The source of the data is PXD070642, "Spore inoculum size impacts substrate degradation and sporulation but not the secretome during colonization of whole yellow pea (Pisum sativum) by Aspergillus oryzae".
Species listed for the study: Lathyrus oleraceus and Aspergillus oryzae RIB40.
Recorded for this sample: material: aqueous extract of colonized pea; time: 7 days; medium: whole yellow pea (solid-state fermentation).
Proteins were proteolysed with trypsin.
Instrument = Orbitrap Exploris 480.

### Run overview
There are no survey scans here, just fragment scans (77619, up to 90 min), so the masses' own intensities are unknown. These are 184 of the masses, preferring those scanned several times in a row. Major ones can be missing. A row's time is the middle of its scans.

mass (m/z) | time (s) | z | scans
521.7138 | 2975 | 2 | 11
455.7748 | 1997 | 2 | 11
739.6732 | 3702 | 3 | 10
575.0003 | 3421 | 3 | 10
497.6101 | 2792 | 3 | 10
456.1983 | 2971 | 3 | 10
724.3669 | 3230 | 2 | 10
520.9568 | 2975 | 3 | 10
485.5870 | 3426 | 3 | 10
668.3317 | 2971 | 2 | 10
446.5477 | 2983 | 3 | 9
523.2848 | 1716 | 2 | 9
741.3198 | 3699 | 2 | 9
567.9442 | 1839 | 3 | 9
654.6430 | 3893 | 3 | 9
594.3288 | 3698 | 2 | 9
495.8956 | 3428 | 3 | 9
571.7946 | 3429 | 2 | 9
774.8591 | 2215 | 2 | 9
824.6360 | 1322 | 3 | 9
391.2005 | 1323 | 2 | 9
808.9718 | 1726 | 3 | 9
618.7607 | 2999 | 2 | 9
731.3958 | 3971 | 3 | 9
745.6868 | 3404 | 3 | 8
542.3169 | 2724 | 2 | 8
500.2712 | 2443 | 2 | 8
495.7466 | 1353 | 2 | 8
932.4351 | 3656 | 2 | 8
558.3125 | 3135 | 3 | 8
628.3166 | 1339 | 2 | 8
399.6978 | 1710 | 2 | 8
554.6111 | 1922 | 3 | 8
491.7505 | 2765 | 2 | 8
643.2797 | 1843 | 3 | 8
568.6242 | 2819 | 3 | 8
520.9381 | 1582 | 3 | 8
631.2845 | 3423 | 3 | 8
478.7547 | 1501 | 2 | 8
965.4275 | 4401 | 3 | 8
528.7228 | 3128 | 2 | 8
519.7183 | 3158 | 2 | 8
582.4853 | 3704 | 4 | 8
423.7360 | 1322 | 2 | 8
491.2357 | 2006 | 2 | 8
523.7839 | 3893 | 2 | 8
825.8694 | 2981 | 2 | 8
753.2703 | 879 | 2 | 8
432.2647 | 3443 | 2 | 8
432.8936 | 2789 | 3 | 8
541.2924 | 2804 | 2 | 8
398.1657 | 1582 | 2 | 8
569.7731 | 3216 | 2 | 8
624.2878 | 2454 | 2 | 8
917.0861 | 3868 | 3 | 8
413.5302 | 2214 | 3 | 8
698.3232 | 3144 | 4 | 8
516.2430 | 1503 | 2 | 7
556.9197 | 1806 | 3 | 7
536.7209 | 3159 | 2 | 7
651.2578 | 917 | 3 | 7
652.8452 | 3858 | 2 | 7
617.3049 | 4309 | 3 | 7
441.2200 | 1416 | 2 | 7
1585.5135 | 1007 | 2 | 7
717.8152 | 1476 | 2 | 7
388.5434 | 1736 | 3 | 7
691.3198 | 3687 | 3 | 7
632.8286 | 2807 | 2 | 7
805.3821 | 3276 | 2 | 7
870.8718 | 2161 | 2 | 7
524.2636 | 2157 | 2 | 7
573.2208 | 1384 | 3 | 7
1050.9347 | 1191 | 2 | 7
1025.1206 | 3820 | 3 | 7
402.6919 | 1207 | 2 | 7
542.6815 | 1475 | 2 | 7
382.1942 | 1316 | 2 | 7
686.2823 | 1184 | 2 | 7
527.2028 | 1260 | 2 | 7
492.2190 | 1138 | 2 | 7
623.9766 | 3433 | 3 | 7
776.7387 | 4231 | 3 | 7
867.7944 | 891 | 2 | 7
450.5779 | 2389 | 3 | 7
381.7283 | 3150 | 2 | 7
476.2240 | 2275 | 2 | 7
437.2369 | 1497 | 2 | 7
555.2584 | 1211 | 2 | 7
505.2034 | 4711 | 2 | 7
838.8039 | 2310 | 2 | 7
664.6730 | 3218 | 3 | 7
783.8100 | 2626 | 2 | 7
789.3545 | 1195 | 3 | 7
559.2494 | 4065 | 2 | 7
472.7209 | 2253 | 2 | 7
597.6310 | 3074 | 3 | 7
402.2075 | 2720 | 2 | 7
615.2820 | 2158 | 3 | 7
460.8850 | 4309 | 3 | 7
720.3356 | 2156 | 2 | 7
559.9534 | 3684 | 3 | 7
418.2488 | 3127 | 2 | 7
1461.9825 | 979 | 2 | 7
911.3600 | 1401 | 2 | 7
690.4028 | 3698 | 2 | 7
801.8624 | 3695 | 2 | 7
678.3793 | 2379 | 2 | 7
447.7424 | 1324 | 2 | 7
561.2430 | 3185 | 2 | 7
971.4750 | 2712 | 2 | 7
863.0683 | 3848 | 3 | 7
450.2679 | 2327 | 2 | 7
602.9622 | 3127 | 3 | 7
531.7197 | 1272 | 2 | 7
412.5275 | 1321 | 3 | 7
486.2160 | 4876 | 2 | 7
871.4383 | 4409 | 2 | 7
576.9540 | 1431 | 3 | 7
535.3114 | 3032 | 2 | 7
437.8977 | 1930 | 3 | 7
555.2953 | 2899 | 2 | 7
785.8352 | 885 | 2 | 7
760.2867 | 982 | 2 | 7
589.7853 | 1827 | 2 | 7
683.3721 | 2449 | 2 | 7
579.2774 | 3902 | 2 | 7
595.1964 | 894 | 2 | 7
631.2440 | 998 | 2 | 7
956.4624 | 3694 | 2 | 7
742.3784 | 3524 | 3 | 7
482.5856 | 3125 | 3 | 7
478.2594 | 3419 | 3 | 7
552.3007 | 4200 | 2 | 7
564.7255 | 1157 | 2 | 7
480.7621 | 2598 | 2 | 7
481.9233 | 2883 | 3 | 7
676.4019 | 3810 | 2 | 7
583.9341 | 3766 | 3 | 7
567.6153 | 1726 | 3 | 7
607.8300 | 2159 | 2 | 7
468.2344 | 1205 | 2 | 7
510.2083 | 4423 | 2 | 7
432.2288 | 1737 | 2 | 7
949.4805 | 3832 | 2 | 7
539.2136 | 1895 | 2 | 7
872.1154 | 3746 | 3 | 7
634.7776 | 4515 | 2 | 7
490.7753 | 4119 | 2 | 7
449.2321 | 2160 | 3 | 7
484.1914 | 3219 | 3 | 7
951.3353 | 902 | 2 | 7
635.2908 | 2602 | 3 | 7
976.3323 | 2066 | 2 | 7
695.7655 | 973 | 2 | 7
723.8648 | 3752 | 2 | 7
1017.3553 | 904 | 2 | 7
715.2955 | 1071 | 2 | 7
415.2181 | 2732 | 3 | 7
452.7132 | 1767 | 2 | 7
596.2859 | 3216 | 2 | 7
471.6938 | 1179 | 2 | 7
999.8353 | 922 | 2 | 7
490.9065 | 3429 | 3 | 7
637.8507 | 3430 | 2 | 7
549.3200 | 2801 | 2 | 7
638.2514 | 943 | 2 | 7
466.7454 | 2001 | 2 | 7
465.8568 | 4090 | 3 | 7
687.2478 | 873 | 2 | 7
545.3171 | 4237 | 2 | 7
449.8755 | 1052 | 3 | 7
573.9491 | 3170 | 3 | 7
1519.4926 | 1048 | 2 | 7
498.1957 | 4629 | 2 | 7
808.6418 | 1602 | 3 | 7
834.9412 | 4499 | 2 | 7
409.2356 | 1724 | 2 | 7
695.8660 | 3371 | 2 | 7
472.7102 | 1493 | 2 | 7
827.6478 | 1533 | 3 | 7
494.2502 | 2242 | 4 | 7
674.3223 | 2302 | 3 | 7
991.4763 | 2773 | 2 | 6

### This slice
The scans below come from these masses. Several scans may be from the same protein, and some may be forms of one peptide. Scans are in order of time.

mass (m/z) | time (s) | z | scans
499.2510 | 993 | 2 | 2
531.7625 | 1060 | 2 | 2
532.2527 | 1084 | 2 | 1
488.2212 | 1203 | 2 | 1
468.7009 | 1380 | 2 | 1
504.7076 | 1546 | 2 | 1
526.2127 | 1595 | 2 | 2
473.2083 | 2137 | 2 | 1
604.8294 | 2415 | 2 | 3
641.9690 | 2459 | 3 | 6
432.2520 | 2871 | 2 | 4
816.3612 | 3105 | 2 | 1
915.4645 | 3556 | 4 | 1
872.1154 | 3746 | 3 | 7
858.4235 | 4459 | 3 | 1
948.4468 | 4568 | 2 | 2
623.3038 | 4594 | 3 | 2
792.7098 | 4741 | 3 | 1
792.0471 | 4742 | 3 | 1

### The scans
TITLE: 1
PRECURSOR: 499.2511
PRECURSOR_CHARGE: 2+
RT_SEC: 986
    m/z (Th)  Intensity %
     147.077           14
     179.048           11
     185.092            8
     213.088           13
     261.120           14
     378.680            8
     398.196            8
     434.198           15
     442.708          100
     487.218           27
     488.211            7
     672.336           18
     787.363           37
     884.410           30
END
Possible peptides:
1) IPDGKPENQ (0.99)
Matched peaks:
- y1, 147.077
- y2, 261.120
- y4, 487.218
- y6, 672.336
- y7, 787.363
- y8, 884.410
- y8++, 442.708
- y8-NH3++, 434.198
- PD-CO internal, 185.092
- PD internal, 213.088

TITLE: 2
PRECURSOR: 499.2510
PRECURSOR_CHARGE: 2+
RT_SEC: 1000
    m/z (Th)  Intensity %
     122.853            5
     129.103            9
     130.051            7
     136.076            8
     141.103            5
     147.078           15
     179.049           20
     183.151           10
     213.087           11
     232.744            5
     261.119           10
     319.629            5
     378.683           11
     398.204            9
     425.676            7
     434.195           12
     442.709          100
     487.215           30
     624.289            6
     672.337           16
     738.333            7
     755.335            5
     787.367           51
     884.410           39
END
The same precursor as scan 1 and at about the same time. Shared peaks include scan 1's y1, y2, y4, y6, y7, y8 and y8++.
Possible peptides:
1) IPDGKPENQ (0.99)
Matched peaks:
- y1, 147.078
- y2, 261.119
- y4, 487.215
- y6, 672.337
- y7, 787.367
- y8, 884.410
- y8++, 442.709
- y1-NH3, 130.051
- y8-NH3++, 434.195
- a2, 183.151
- PD internal, 213.087
- PDGK internal, 398.204

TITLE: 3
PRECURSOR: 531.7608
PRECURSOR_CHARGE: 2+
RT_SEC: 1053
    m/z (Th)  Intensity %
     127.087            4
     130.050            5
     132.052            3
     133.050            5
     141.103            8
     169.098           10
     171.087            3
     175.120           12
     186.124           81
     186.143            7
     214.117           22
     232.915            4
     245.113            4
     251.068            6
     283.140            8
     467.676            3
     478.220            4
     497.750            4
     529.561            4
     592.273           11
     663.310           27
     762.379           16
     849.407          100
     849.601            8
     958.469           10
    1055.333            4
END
Possible peptides:
1) NVSVANSTDR (0.99)
Matched peaks:
- y1, 175.120
- y4, 478.220
- y5, 592.273
- y6, 663.310
- y7, 762.379
- y8, 849.407
- b2, 214.117
- b3-H2O, 283.140
- a2, 186.124

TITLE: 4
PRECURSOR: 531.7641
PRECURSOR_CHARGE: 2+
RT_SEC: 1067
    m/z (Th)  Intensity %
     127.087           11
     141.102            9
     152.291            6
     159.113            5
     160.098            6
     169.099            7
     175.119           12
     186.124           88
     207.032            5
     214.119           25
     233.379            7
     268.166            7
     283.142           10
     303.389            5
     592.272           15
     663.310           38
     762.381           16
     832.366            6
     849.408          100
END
The same precursor as scan 3 and at about the same time. The peaks in common include that scan's b2, y1, y5, y6, y7 and y8.
Possible peptides:
1) NVSVANSTDR (0.99)
Matched peaks:
- y1, 175.119
- y5, 592.272
- y6, 663.310
- y7, 762.381
- y8, 849.408
- b2, 214.119
- b3-H2O, 283.142
- a2, 186.124

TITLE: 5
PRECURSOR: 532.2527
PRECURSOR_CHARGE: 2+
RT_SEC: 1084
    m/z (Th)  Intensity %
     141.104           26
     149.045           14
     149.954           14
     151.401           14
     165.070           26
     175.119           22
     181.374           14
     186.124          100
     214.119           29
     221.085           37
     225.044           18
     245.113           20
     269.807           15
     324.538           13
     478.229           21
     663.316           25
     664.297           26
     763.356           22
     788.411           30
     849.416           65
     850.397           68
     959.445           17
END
Relative to scan 4, the neutral mass is about 0.98 Da heavier. Recurring here: that scan's b2 and y1. Shifted by that mass: scan 4's y6 to 664.297, y7 to 763.356, y8 to 850.397.
Possible peptides:
1) NVSVAN(deam)STDR (0.95)
Matched peaks:
- y1, 175.119
- y4, 478.229
- y6, 664.297
- y7, 763.356
- y8, 850.397
- b2, 214.119
- a2, 186.124

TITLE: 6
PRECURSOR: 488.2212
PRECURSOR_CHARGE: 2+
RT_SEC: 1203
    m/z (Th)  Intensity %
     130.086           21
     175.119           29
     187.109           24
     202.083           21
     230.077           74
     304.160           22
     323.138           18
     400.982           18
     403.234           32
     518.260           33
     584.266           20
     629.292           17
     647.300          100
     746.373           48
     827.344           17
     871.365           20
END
Possible peptides:
1) NDVEDVER (0.99)
Matched peaks:
- y1, 175.119
- y2, 304.160
- y3, 403.234
- y4, 518.260
- y5, 647.300
- y6, 746.373
- b2, 230.077
- y5-H2O, 629.292
- a2, 202.083

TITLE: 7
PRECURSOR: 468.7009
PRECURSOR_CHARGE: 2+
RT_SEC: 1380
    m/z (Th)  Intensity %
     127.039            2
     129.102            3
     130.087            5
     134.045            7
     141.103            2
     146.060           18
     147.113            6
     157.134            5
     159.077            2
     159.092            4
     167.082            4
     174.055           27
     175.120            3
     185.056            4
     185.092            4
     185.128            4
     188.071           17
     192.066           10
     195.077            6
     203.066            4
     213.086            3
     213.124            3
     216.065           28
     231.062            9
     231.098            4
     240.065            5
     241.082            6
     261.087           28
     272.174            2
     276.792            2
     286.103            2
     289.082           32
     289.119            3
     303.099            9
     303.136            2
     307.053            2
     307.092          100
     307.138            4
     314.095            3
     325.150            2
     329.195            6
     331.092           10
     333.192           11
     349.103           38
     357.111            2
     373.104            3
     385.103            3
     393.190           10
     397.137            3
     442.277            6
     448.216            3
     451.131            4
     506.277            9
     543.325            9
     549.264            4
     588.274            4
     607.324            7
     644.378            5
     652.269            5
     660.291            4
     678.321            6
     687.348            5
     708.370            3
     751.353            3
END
Possible peptides:
1) EEETDWK (0.85)
Matched peaks:
- y1, 147.113
- y2, 333.192
- y3, 448.216
- y4, 549.264
- y5, 678.321
- y1-H2O, 129.102
- y1-NH3, 130.087
- y5-H2O, 660.291
- b2-H2O, 241.082
- a2, 231.098
- immonium W, 159.092

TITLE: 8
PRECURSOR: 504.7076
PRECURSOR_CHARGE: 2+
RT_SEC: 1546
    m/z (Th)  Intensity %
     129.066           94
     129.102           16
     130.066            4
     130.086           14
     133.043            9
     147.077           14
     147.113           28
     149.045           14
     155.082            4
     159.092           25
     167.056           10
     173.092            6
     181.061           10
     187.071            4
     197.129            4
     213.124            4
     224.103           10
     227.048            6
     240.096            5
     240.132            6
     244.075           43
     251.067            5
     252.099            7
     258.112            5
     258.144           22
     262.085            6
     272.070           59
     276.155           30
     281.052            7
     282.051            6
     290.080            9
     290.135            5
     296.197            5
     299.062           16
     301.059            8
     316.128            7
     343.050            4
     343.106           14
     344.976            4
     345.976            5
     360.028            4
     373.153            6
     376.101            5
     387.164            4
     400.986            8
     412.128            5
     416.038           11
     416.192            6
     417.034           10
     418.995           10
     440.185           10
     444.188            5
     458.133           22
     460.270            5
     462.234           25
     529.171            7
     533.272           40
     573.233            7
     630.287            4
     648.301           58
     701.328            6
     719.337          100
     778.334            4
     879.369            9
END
Possible peptides:
1) EC(cam)ADAWEK (0.99)
Matched peaks:
- y1, 147.113
- y2, 276.155
- y3, 462.234
- y4, 533.272
- y5, 648.301
- y6, 719.337
- y7, 879.369
- y7++, 440.185
- b2, 290.080
- y1-H2O, 129.102
- y1-NH3, 130.086
- y2-H2O, 258.144
- y5-H2O, 630.287
- y6-H2O, 701.328
- b2-H2O, 272.070
- b3-H2O, 343.106
- b4-H2O, 458.133
- b5-H2O, 529.171
- a2, 262.085
- AD internal, 187.071
- WE internal, 316.128
- DAW internal, 373.153
- AWE internal, 387.164
- ADAW internal, 444.188
- immonium C(cam), 133.043
- immonium W, 159.092

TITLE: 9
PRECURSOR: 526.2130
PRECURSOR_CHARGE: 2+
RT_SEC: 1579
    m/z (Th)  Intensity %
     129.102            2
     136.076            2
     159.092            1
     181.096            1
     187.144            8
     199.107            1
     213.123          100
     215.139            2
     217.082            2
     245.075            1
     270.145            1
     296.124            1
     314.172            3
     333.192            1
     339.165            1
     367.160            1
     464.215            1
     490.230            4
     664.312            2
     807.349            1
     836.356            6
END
Possible peptides:
1) DEEETDWK (0.40)
Matched peaks:
- y2, 333.192
- y6, 807.349
- b2, 245.075
- y1-H2O, 129.102
- a2, 217.082
- immonium W, 159.092

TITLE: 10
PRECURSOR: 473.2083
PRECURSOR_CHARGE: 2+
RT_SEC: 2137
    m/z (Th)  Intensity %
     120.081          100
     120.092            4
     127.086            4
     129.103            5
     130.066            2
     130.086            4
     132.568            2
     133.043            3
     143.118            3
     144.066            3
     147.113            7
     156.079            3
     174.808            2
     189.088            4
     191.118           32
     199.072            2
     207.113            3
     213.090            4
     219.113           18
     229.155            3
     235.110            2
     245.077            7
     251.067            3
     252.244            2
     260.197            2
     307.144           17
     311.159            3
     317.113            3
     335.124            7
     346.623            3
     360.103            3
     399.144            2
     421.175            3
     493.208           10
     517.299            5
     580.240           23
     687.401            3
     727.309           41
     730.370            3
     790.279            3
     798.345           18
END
Possible peptides:
1) FAFSGEC(cam)K (0.99)
Matched peaks:
- y1, 147.113
- y2, 307.144
- y4, 493.208
- y5, 580.240
- y6, 727.309
- y7, 798.345
- b2, 219.113
- y1-H2O, 129.103
- y1-NH3, 130.086
- a2, 191.118
- FS-CO internal, 207.113
- FS internal, 235.110
- FSGE internal, 421.175
- immonium F, 120.081
- immonium C(cam), 133.043

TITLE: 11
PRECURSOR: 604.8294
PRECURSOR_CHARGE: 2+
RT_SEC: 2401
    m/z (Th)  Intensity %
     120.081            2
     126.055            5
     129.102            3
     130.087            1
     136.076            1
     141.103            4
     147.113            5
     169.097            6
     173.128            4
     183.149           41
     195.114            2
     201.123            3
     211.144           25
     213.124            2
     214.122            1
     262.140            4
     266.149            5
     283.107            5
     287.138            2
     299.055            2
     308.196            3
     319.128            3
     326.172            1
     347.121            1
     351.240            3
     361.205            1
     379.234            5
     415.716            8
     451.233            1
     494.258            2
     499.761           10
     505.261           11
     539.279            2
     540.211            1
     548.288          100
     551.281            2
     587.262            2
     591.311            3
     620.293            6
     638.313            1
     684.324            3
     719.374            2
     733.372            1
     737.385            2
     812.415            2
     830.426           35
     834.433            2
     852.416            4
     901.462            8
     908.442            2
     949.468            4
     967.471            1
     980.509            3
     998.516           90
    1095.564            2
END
Possible peptides:
1) LPPAPIDGSVDK (0.99)
Matched peaks:
- y1, 147.113
- y2, 262.140
- y3, 361.205
- y5, 505.261
- y6, 620.293
- y7, 733.372
- y8, 830.426
- y8++, 415.716
- y9, 901.462
- y9++, 451.233
- y10, 998.516
- y10++, 499.761
- y11, 1095.564
- y11++, 548.288
- b2, 211.144
- b3, 308.196
- b4, 379.234
- y1-H2O, 129.102
- y1-NH3, 130.087
- y8-H2O, 812.415
- y10-H2O, 980.509
- y11-H2O++, 539.279
- a2, 183.149
- a4, 351.240
- PA-CO internal, 141.103
- PA internal, 169.097
- PP internal, 195.114
- PPA internal, 266.149
- PID internal, 326.172
- PAPID internal, 494.258
- PAPIDG internal, 551.281
- PPAPID internal, 591.311

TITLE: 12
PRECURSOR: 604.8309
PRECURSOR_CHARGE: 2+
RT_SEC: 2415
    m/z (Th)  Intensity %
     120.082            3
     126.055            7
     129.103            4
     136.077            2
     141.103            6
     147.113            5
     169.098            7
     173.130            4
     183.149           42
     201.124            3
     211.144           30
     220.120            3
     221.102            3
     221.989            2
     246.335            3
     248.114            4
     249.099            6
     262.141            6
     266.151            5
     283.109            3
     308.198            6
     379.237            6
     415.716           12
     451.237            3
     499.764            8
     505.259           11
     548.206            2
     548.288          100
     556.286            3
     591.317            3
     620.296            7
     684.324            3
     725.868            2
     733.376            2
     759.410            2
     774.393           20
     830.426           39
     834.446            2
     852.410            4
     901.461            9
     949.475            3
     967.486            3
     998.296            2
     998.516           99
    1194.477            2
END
The same precursor as scan 11 and at about the same time. Recurring here: scan 11's y7, y8, y8++, y9, y9++, y10, y10++ and y11++.
Possible peptides:
1) LPPAPIDGSVDK (0.99)
Matched peaks:
- y1, 147.113
- y2, 262.141
- y5, 505.259
- y6, 620.296
- y7, 733.376
- y8, 830.426
- y8++, 415.716
- y9, 901.461
- y9++, 451.237
- y10, 998.516
- y10++, 499.764
- y11++, 548.288
- b2, 211.144
- b3, 308.198
- b4, 379.237
- y1-H2O, 129.103
- a2, 183.149
- PA-CO internal, 141.103
- PA internal, 169.098
- PPA internal, 266.151
- PPAPID internal, 591.317

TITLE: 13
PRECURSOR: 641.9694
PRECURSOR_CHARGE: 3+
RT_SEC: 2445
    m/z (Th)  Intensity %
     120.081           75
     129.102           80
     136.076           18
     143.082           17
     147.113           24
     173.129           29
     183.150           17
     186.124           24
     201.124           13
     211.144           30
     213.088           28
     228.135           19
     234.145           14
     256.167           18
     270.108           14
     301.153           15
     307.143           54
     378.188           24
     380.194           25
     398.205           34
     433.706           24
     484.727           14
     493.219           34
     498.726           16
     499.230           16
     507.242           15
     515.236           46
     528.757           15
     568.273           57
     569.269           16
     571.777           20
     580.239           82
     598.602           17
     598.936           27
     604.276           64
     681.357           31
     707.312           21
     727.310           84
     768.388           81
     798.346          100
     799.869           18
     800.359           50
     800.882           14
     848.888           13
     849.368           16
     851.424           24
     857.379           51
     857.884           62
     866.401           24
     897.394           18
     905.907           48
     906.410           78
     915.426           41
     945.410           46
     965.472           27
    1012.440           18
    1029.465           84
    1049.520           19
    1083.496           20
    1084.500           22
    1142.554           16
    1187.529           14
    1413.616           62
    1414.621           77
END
Compared with scan 1, the neutral mass is about 926.40 Da heavier. Shifted by that mass, divided by the ion's charge: that scan's y2 to 1187.529 (y10 here), y4 to 1413.616 (y12 here), y8++ to 905.907 (y16++ here).
Possible peptides:
1) IPDGKPENQFAFSGEC(cam)K (0.99)
Matched peaks:
- y1, 147.113
- y2, 307.143
- y5, 580.239
- y6, 727.310
- y7, 798.346
- y8, 945.410
- y10, 1187.529
- y12, 1413.616
- y12++, 707.312
- y14++, 799.869
- y15++, 857.379
- y16++, 905.907
- b2, 211.144
- b8, 851.424
- y1-H2O, 129.102
- y16-NH3++, 897.394
- b15-NH3++, 800.882
- a2, 183.150
- PDG internal, 270.108
- DGK internal, 301.153
- PDGK internal, 398.205
- immonium F, 120.081
- y15++ 13C, 857.884
- y16++ 13C, 906.410
- y12 13C, 1414.621
Probable second peptide in the scan: AAINM(ox)SLGGGYSK, 2+, precursor 642.82. Ions: b2 143.082, y2 234.145, b3 256.167, y6 568.273, b6 604.276, y7 681.357, y8 768.388, y9 915.426, y10 1029.465, y11 1142.554

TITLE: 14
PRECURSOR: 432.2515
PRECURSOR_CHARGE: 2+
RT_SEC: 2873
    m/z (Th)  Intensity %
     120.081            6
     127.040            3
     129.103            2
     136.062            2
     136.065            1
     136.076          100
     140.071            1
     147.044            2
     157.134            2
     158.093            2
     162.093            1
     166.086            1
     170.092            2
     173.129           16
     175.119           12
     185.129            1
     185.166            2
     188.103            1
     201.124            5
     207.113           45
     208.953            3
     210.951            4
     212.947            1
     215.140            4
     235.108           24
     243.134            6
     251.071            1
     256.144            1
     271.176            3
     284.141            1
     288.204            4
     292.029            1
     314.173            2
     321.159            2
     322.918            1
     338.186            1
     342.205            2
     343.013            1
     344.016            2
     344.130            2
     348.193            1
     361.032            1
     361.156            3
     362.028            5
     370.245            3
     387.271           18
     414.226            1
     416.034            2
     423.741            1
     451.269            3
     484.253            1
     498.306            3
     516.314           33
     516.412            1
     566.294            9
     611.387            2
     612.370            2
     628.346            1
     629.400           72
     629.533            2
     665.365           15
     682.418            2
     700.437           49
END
Possible peptides:
1) YALEVIR (0.99)
Matched peaks:
- y1, 175.119
- y2, 288.204
- y3, 387.271
- y4, 516.314
- y5, 629.400
- y6, 700.437
- b2, 235.108
- b3, 348.193
- y1-NH3, 158.093
- y2-NH3, 271.176
- y3-NH3, 370.245
- y4-H2O, 498.306
- y5-H2O, 611.387
- y5-NH3, 612.370
- y6-H2O, 682.418
- y6-NH3++, 342.205
- a2, 207.113
- precursor-NH3++, 423.741
- AL-CO internal, 157.134
- AL internal, 185.129
- LE-CO internal, 215.140
- LE internal, 243.134
- ALE internal, 314.173
- immonium Y, 136.076

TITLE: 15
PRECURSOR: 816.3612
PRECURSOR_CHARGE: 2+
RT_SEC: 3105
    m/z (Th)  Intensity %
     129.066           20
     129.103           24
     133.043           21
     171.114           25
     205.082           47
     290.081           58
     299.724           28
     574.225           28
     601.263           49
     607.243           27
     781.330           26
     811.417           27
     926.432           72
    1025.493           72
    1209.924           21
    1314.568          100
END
Possible peptides:
1) AKGDNDPLDVC(cam)EIGE (0.90)
Matched peaks:
- y2, 205.082
- y5, 607.243
- b6, 601.263
- b9, 926.432
- b10, 1025.493
- b12, 1314.568
- IG internal, 171.114
- C(cam)E internal, 290.081
- immonium C(cam), 133.043

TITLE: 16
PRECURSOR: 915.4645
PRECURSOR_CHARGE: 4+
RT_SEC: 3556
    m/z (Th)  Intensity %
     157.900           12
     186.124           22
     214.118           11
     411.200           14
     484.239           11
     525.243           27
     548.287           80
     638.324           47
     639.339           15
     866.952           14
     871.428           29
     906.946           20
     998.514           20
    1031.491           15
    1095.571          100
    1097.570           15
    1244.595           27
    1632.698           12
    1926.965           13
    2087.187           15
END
Possible peptides:
1) NVSVANSTDRAEPSELAAIPQGQNLPPAPIDGSVDK picked at isotope +1 (0.60)
Matched peaks:
- y10, 998.514
- y11, 1095.571
- y11++, 548.287
- y17++, 866.952
- b2, 214.118
- b12, 1244.595
- b17++, 871.428
- b18++, 906.946
- a2, 186.124
- PQGQ internal, 411.200
- PQGQN internal, 525.243
- PQGQNL internal, 638.324

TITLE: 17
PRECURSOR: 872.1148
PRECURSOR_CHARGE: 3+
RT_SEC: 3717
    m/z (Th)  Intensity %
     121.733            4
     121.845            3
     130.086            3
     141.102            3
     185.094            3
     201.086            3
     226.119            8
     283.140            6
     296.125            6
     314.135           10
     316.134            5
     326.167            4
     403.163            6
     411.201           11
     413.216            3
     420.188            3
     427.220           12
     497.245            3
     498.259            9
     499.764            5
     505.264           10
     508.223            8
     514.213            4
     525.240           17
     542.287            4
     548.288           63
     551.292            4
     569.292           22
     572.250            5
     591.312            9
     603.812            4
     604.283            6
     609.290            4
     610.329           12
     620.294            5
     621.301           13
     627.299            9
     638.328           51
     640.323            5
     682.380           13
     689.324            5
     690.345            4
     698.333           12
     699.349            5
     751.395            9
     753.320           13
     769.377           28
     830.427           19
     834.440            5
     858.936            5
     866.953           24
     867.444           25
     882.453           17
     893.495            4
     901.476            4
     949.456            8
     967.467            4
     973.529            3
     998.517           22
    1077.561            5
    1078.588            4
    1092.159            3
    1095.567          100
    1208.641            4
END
Against scan 12, this peptide measures about 1405.68 Da heavier. Shared peaks include scan 12's y5, y6, y8, y9, y10, y10++ and y11++.
Possible peptides:
1) AEPSELAAIPQGQNLPPAPIDGSVDK (0.99)
Matched peaks:
- y5, 505.264
- y6, 620.294
- y8, 830.427
- y9, 901.476
- y10, 998.517
- y10++, 499.764
- y11, 1095.567
- y11++, 548.288
- y12, 1208.641
- y17++, 866.953
- b2, 201.086
- b5, 514.213
- b6, 627.299
- b7, 698.333
- b8, 769.377
- b9, 882.453
- y1-NH3, 130.086
- y11-H2O, 1077.561
- b6-H2O, 609.290
- PS internal, 185.094
- PQ internal, 226.119
- PQG internal, 283.140
- EPS-H2O internal, 296.125
- EPS internal, 314.135
- PQGQ internal, 411.201
- GQNL internal, 413.216
- PSEL internal, 427.220
- PSELA internal, 498.259
- PQGQN internal, 525.240
- PSELAA internal, 569.292
- PPAPID internal, 591.312
- PQGQNL internal, 638.328

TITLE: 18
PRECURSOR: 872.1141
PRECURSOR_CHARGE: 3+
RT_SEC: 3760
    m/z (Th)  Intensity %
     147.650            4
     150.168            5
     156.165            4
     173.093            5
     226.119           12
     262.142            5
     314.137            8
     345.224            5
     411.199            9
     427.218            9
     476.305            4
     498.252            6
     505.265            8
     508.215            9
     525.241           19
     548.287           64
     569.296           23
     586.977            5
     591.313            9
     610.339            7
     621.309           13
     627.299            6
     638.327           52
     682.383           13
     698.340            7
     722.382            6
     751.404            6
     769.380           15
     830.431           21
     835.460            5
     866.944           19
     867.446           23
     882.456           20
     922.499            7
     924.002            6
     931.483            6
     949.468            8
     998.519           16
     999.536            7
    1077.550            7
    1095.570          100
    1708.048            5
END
Same precursor as scan 17. Shared peaks include scan 17's b8, b9, y5, y8, y10, y11, y11++ and y17++.
Possible peptides:
1) AEPSELAAIPQGQNLPPAPIDGSVDK (0.90)
Matched peaks:
- y2, 262.142
- y5, 505.265
- y8, 830.431
- y10, 998.519
- y11, 1095.570
- y11++, 548.287
- y17++, 866.944
- b6, 627.299
- b7, 698.340
- b8, 769.380
- b9, 882.456
- y11-H2O, 1077.550
- a2, 173.093
- PQ internal, 226.119
- EPS internal, 314.137
- PQGQ internal, 411.199
- PSEL internal, 427.218
- PQGQN internal, 525.241
- PSELAA internal, 569.296
- PPAPID internal, 591.313
- PQGQNL internal, 638.327
- y17++ 13C, 867.446

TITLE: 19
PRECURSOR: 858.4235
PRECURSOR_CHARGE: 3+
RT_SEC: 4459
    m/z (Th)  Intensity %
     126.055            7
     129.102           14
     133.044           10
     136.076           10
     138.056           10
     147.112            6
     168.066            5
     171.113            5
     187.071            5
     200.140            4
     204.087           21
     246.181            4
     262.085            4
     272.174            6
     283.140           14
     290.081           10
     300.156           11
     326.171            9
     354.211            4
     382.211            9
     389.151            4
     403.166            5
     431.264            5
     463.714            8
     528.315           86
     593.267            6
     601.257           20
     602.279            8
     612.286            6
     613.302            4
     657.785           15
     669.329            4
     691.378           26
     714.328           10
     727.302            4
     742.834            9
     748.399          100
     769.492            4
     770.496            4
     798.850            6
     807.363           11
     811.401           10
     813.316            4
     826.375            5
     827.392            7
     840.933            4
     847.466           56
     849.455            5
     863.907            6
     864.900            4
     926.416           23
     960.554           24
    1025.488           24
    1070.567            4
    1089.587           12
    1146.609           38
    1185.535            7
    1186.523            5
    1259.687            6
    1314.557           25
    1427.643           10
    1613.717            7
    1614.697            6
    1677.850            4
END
Against scan 15, the neutral mass is about 941.54 Da heavier. Shared peaks include scan 15's b6, b9, b10 and b12. Moved by the same mass: scan 15's y2 to 1146.609 (y11 here).
Possible peptides:
1) AKGDNDPLDVC(cam)EIGELVGYPGQVK (0.99)
Matched peaks:
- y1, 147.112
- y2, 246.181
- y4, 431.264
- y5, 528.315
- y6, 691.378
- y7, 748.399
- y8, 847.466
- y9, 960.554
- y10, 1089.587
- y11, 1146.609
- y12, 1259.687
- b2, 200.140
- b6, 601.257
- b8, 811.401
- b9, 926.416
- b9++, 463.714
- b10, 1025.488
- b11, 1185.535
- b11++, 593.267
- b12, 1314.557
- b12++, 657.785
- b13, 1427.643
- b13++, 714.328
- b14++, 742.834
- b15, 1613.717
- b15++, 807.363
- b16++, 863.907
- y1-H2O, 129.102
- b15-NH3++, 798.850
- IG internal, 171.113
- GE internal, 187.071
- C(cam)E-CO internal, 262.085
- PGQ internal, 283.140
- C(cam)E internal, 290.081
- EIG internal, 300.156
- DPL internal, 326.171
- PGQV internal, 382.211
- VC(cam)E internal, 389.151
- C(cam)EI internal, 403.166
- immonium C(cam), 133.044
- immonium Y, 136.076

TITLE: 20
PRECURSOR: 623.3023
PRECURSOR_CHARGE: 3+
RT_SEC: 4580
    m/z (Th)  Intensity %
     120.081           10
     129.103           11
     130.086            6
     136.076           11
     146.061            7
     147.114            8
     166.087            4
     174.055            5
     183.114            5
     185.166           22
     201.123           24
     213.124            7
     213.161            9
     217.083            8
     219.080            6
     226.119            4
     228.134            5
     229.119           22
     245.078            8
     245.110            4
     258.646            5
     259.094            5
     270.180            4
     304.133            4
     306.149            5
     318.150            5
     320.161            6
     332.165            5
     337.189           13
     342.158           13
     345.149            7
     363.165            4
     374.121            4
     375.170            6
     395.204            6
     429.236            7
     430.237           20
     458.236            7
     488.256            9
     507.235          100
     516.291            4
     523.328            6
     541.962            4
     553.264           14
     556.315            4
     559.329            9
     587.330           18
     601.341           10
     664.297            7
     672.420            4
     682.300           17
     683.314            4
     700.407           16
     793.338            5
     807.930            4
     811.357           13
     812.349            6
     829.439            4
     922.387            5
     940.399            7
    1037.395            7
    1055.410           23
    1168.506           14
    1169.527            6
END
Possible peptides:
1) VLGVM(ox)ALLDEEETDW(kyn)K (0.90)
Matched peaks:
- y1, 147.114
- y2, 337.189
- y4, 553.264
- y5, 682.300
- y6, 811.357
- y7, 940.399
- y8, 1055.410
- y9, 1168.506
- b2, 213.161
- b3, 270.180
- b5, 516.291
- b6, 587.330
- b7, 700.407
- y1-H2O, 129.103
- y1-NH3, 130.086
- y2-NH3, 320.161
- y5-H2O, 664.297
- y6-H2O, 793.338
- y7-H2O, 922.387
- y8-H2O, 1037.395
- b6-CH4SO, 523.328
- a2, 185.166
- a6, 559.329
- GVM(ox) internal, 304.133
- VM(ox)A internal, 318.150
- M(ox)AL internal, 332.165
- DEE internal, 374.121
- GVM(ox)A internal, 375.170

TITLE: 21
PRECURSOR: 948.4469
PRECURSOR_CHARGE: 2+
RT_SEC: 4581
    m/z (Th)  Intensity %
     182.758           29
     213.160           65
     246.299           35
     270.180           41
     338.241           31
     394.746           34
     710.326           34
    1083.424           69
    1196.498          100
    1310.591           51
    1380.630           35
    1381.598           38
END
Possible peptides:
1) VLGVM(ox)ALLDEEETDW(diox)K (0.35)
Matched peaks:
- y8, 1083.424
- y9, 1196.498
- y11, 1380.630
- b2, 213.160
- b3, 270.180

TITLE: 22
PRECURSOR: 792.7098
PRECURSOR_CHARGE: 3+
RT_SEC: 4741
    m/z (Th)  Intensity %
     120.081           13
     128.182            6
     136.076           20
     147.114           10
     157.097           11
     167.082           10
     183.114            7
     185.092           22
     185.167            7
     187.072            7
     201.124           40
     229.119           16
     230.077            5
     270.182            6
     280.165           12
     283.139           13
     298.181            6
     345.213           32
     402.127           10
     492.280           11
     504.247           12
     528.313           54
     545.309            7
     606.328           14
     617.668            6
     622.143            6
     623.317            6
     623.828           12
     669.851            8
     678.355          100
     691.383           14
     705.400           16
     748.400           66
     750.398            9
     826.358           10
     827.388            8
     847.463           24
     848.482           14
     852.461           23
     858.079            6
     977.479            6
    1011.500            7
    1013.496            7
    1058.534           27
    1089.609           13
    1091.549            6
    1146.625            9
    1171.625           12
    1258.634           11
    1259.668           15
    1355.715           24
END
Possible peptides:
1) GDNDPLDVC(cam)EIGELVGYPGQVK picked at isotope +2 (0.90)
Matched peaks:
- y1, 147.114
- y5, 528.313
- y6, 691.383
- y7, 748.400
- y8, 847.463
- y10, 1089.609
- y10++, 545.309
- y11, 1146.625
- b4, 402.127
- b8, 826.358
- LVG internal, 270.182
- PGQ internal, 283.139
- immonium Y, 136.076

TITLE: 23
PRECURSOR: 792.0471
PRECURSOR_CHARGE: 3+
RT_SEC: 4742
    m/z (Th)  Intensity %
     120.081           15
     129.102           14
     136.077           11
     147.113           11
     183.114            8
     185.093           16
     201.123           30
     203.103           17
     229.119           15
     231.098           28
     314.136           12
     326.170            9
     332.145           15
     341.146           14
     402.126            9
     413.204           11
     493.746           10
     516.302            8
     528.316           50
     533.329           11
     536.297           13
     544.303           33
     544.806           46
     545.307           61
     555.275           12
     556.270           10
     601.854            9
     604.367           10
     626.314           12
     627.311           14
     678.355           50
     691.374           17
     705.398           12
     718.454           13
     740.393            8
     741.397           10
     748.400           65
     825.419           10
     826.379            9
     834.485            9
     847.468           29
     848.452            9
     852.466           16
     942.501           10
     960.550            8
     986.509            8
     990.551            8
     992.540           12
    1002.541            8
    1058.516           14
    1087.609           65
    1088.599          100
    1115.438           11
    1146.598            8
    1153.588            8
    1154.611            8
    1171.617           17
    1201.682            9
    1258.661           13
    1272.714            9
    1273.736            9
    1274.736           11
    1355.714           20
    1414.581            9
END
Compared with scan 19, this peptide measures about 199.13 Da lighter. Recurring here: that scan's y1, y5, y6, y7, y8 and y9. Moved by the same mass: scan 19's b6 to 402.126 (b4 here), b12 to 1115.438 (b10 here), b15 to 1414.581 (b13 here).
Possible peptides:
1) GDNDPLDVC(cam)EIGELVGYPGQVK (0.90)
Matched peaks:
- y1, 147.113
- y5, 528.316
- y6, 691.374
- y7, 748.400
- y8, 847.468
- y9, 960.550
- y10++, 545.307
- b4, 402.126
- b10, 1115.438
- b13, 1414.581
- y1-H2O, 129.102
- y10-H2O++, 536.297
- DPL internal, 326.170
- immonium Y, 136.077

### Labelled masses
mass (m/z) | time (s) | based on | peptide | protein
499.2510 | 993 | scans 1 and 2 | IPDGKPENQ | inorganic diphosphatase (Q2UQ06)
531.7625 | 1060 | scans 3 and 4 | NVSVANSTDR | inorganic diphosphatase (Q2UQ06)
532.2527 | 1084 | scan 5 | NVSVAN(deam)STDR | inorganic diphosphatase (Q2UQ06)
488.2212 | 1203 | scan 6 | NDVEDVER | inorganic diphosphatase (Q2UQ06)
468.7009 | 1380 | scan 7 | EEETDWK | inorganic diphosphatase (Q2UQ06)
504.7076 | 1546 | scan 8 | EC(cam)ADAWEK | inorganic diphosphatase (Q2UQ06)
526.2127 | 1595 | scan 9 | DEEETDWK (only a guess) | inorganic diphosphatase (Q2UQ06), if the peptide is right
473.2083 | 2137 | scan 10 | FAFSGEC(cam)K | inorganic diphosphatase (Q2UQ06)
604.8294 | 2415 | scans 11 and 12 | LPPAPIDGSVDK | inorganic diphosphatase (Q2UQ06)
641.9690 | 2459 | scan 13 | IPDGKPENQFAFSGEC(cam)K | inorganic diphosphatase (Q2UQ06)
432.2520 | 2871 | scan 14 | YALEVIR | inorganic diphosphatase (Q2UQ06)
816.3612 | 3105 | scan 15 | AKGDNDPLDVC(cam)EIGE | inorganic diphosphatase (Q2UQ06)
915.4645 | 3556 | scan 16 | NVSVANSTDRAEPSELAAIPQGQNLPPAPIDGSVDK picked at isotope +1 (uncertain) | inorganic diphosphatase (Q2UQ06), if the peptide is right
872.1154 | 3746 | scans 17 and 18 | AEPSELAAIPQGQNLPPAPIDGSVDK | inorganic diphosphatase (Q2UQ06)
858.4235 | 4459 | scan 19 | AKGDNDPLDVC(cam)EIGELVGYPGQVK | inorganic diphosphatase (Q2UQ06)
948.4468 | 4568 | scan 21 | VLGVM(ox)ALLDEEETDW(diox)K (only a guess) | inorganic diphosphatase (Q2UQ06), if the peptide is right
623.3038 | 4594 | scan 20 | VLGVM(ox)ALLDEEETDW(kyn)K | inorganic diphosphatase (Q2UQ06)
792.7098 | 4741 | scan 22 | GDNDPLDVC(cam)EIGELVGYPGQVK picked at isotope +2 | inorganic diphosphatase (Q2UQ06)
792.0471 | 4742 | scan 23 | GDNDPLDVC(cam)EIGELVGYPGQVK | inorganic diphosphatase (Q2UQ06)

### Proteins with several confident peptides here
- Scans 1, 2, 3, 4, 5, 6, 7, 8, 10, 11, 12, 13, 14, 15, 17, 18, 19, 20, 22 and 23: 14 peptides of inorganic diphosphatase (AO090005001437, Q2UQ06). These scans cover residues 19-42, 46-61, 76-83, 101-117, 121-135 and 150-185 of its 194 residues. Scans 9, 16 and 21 may belong here too.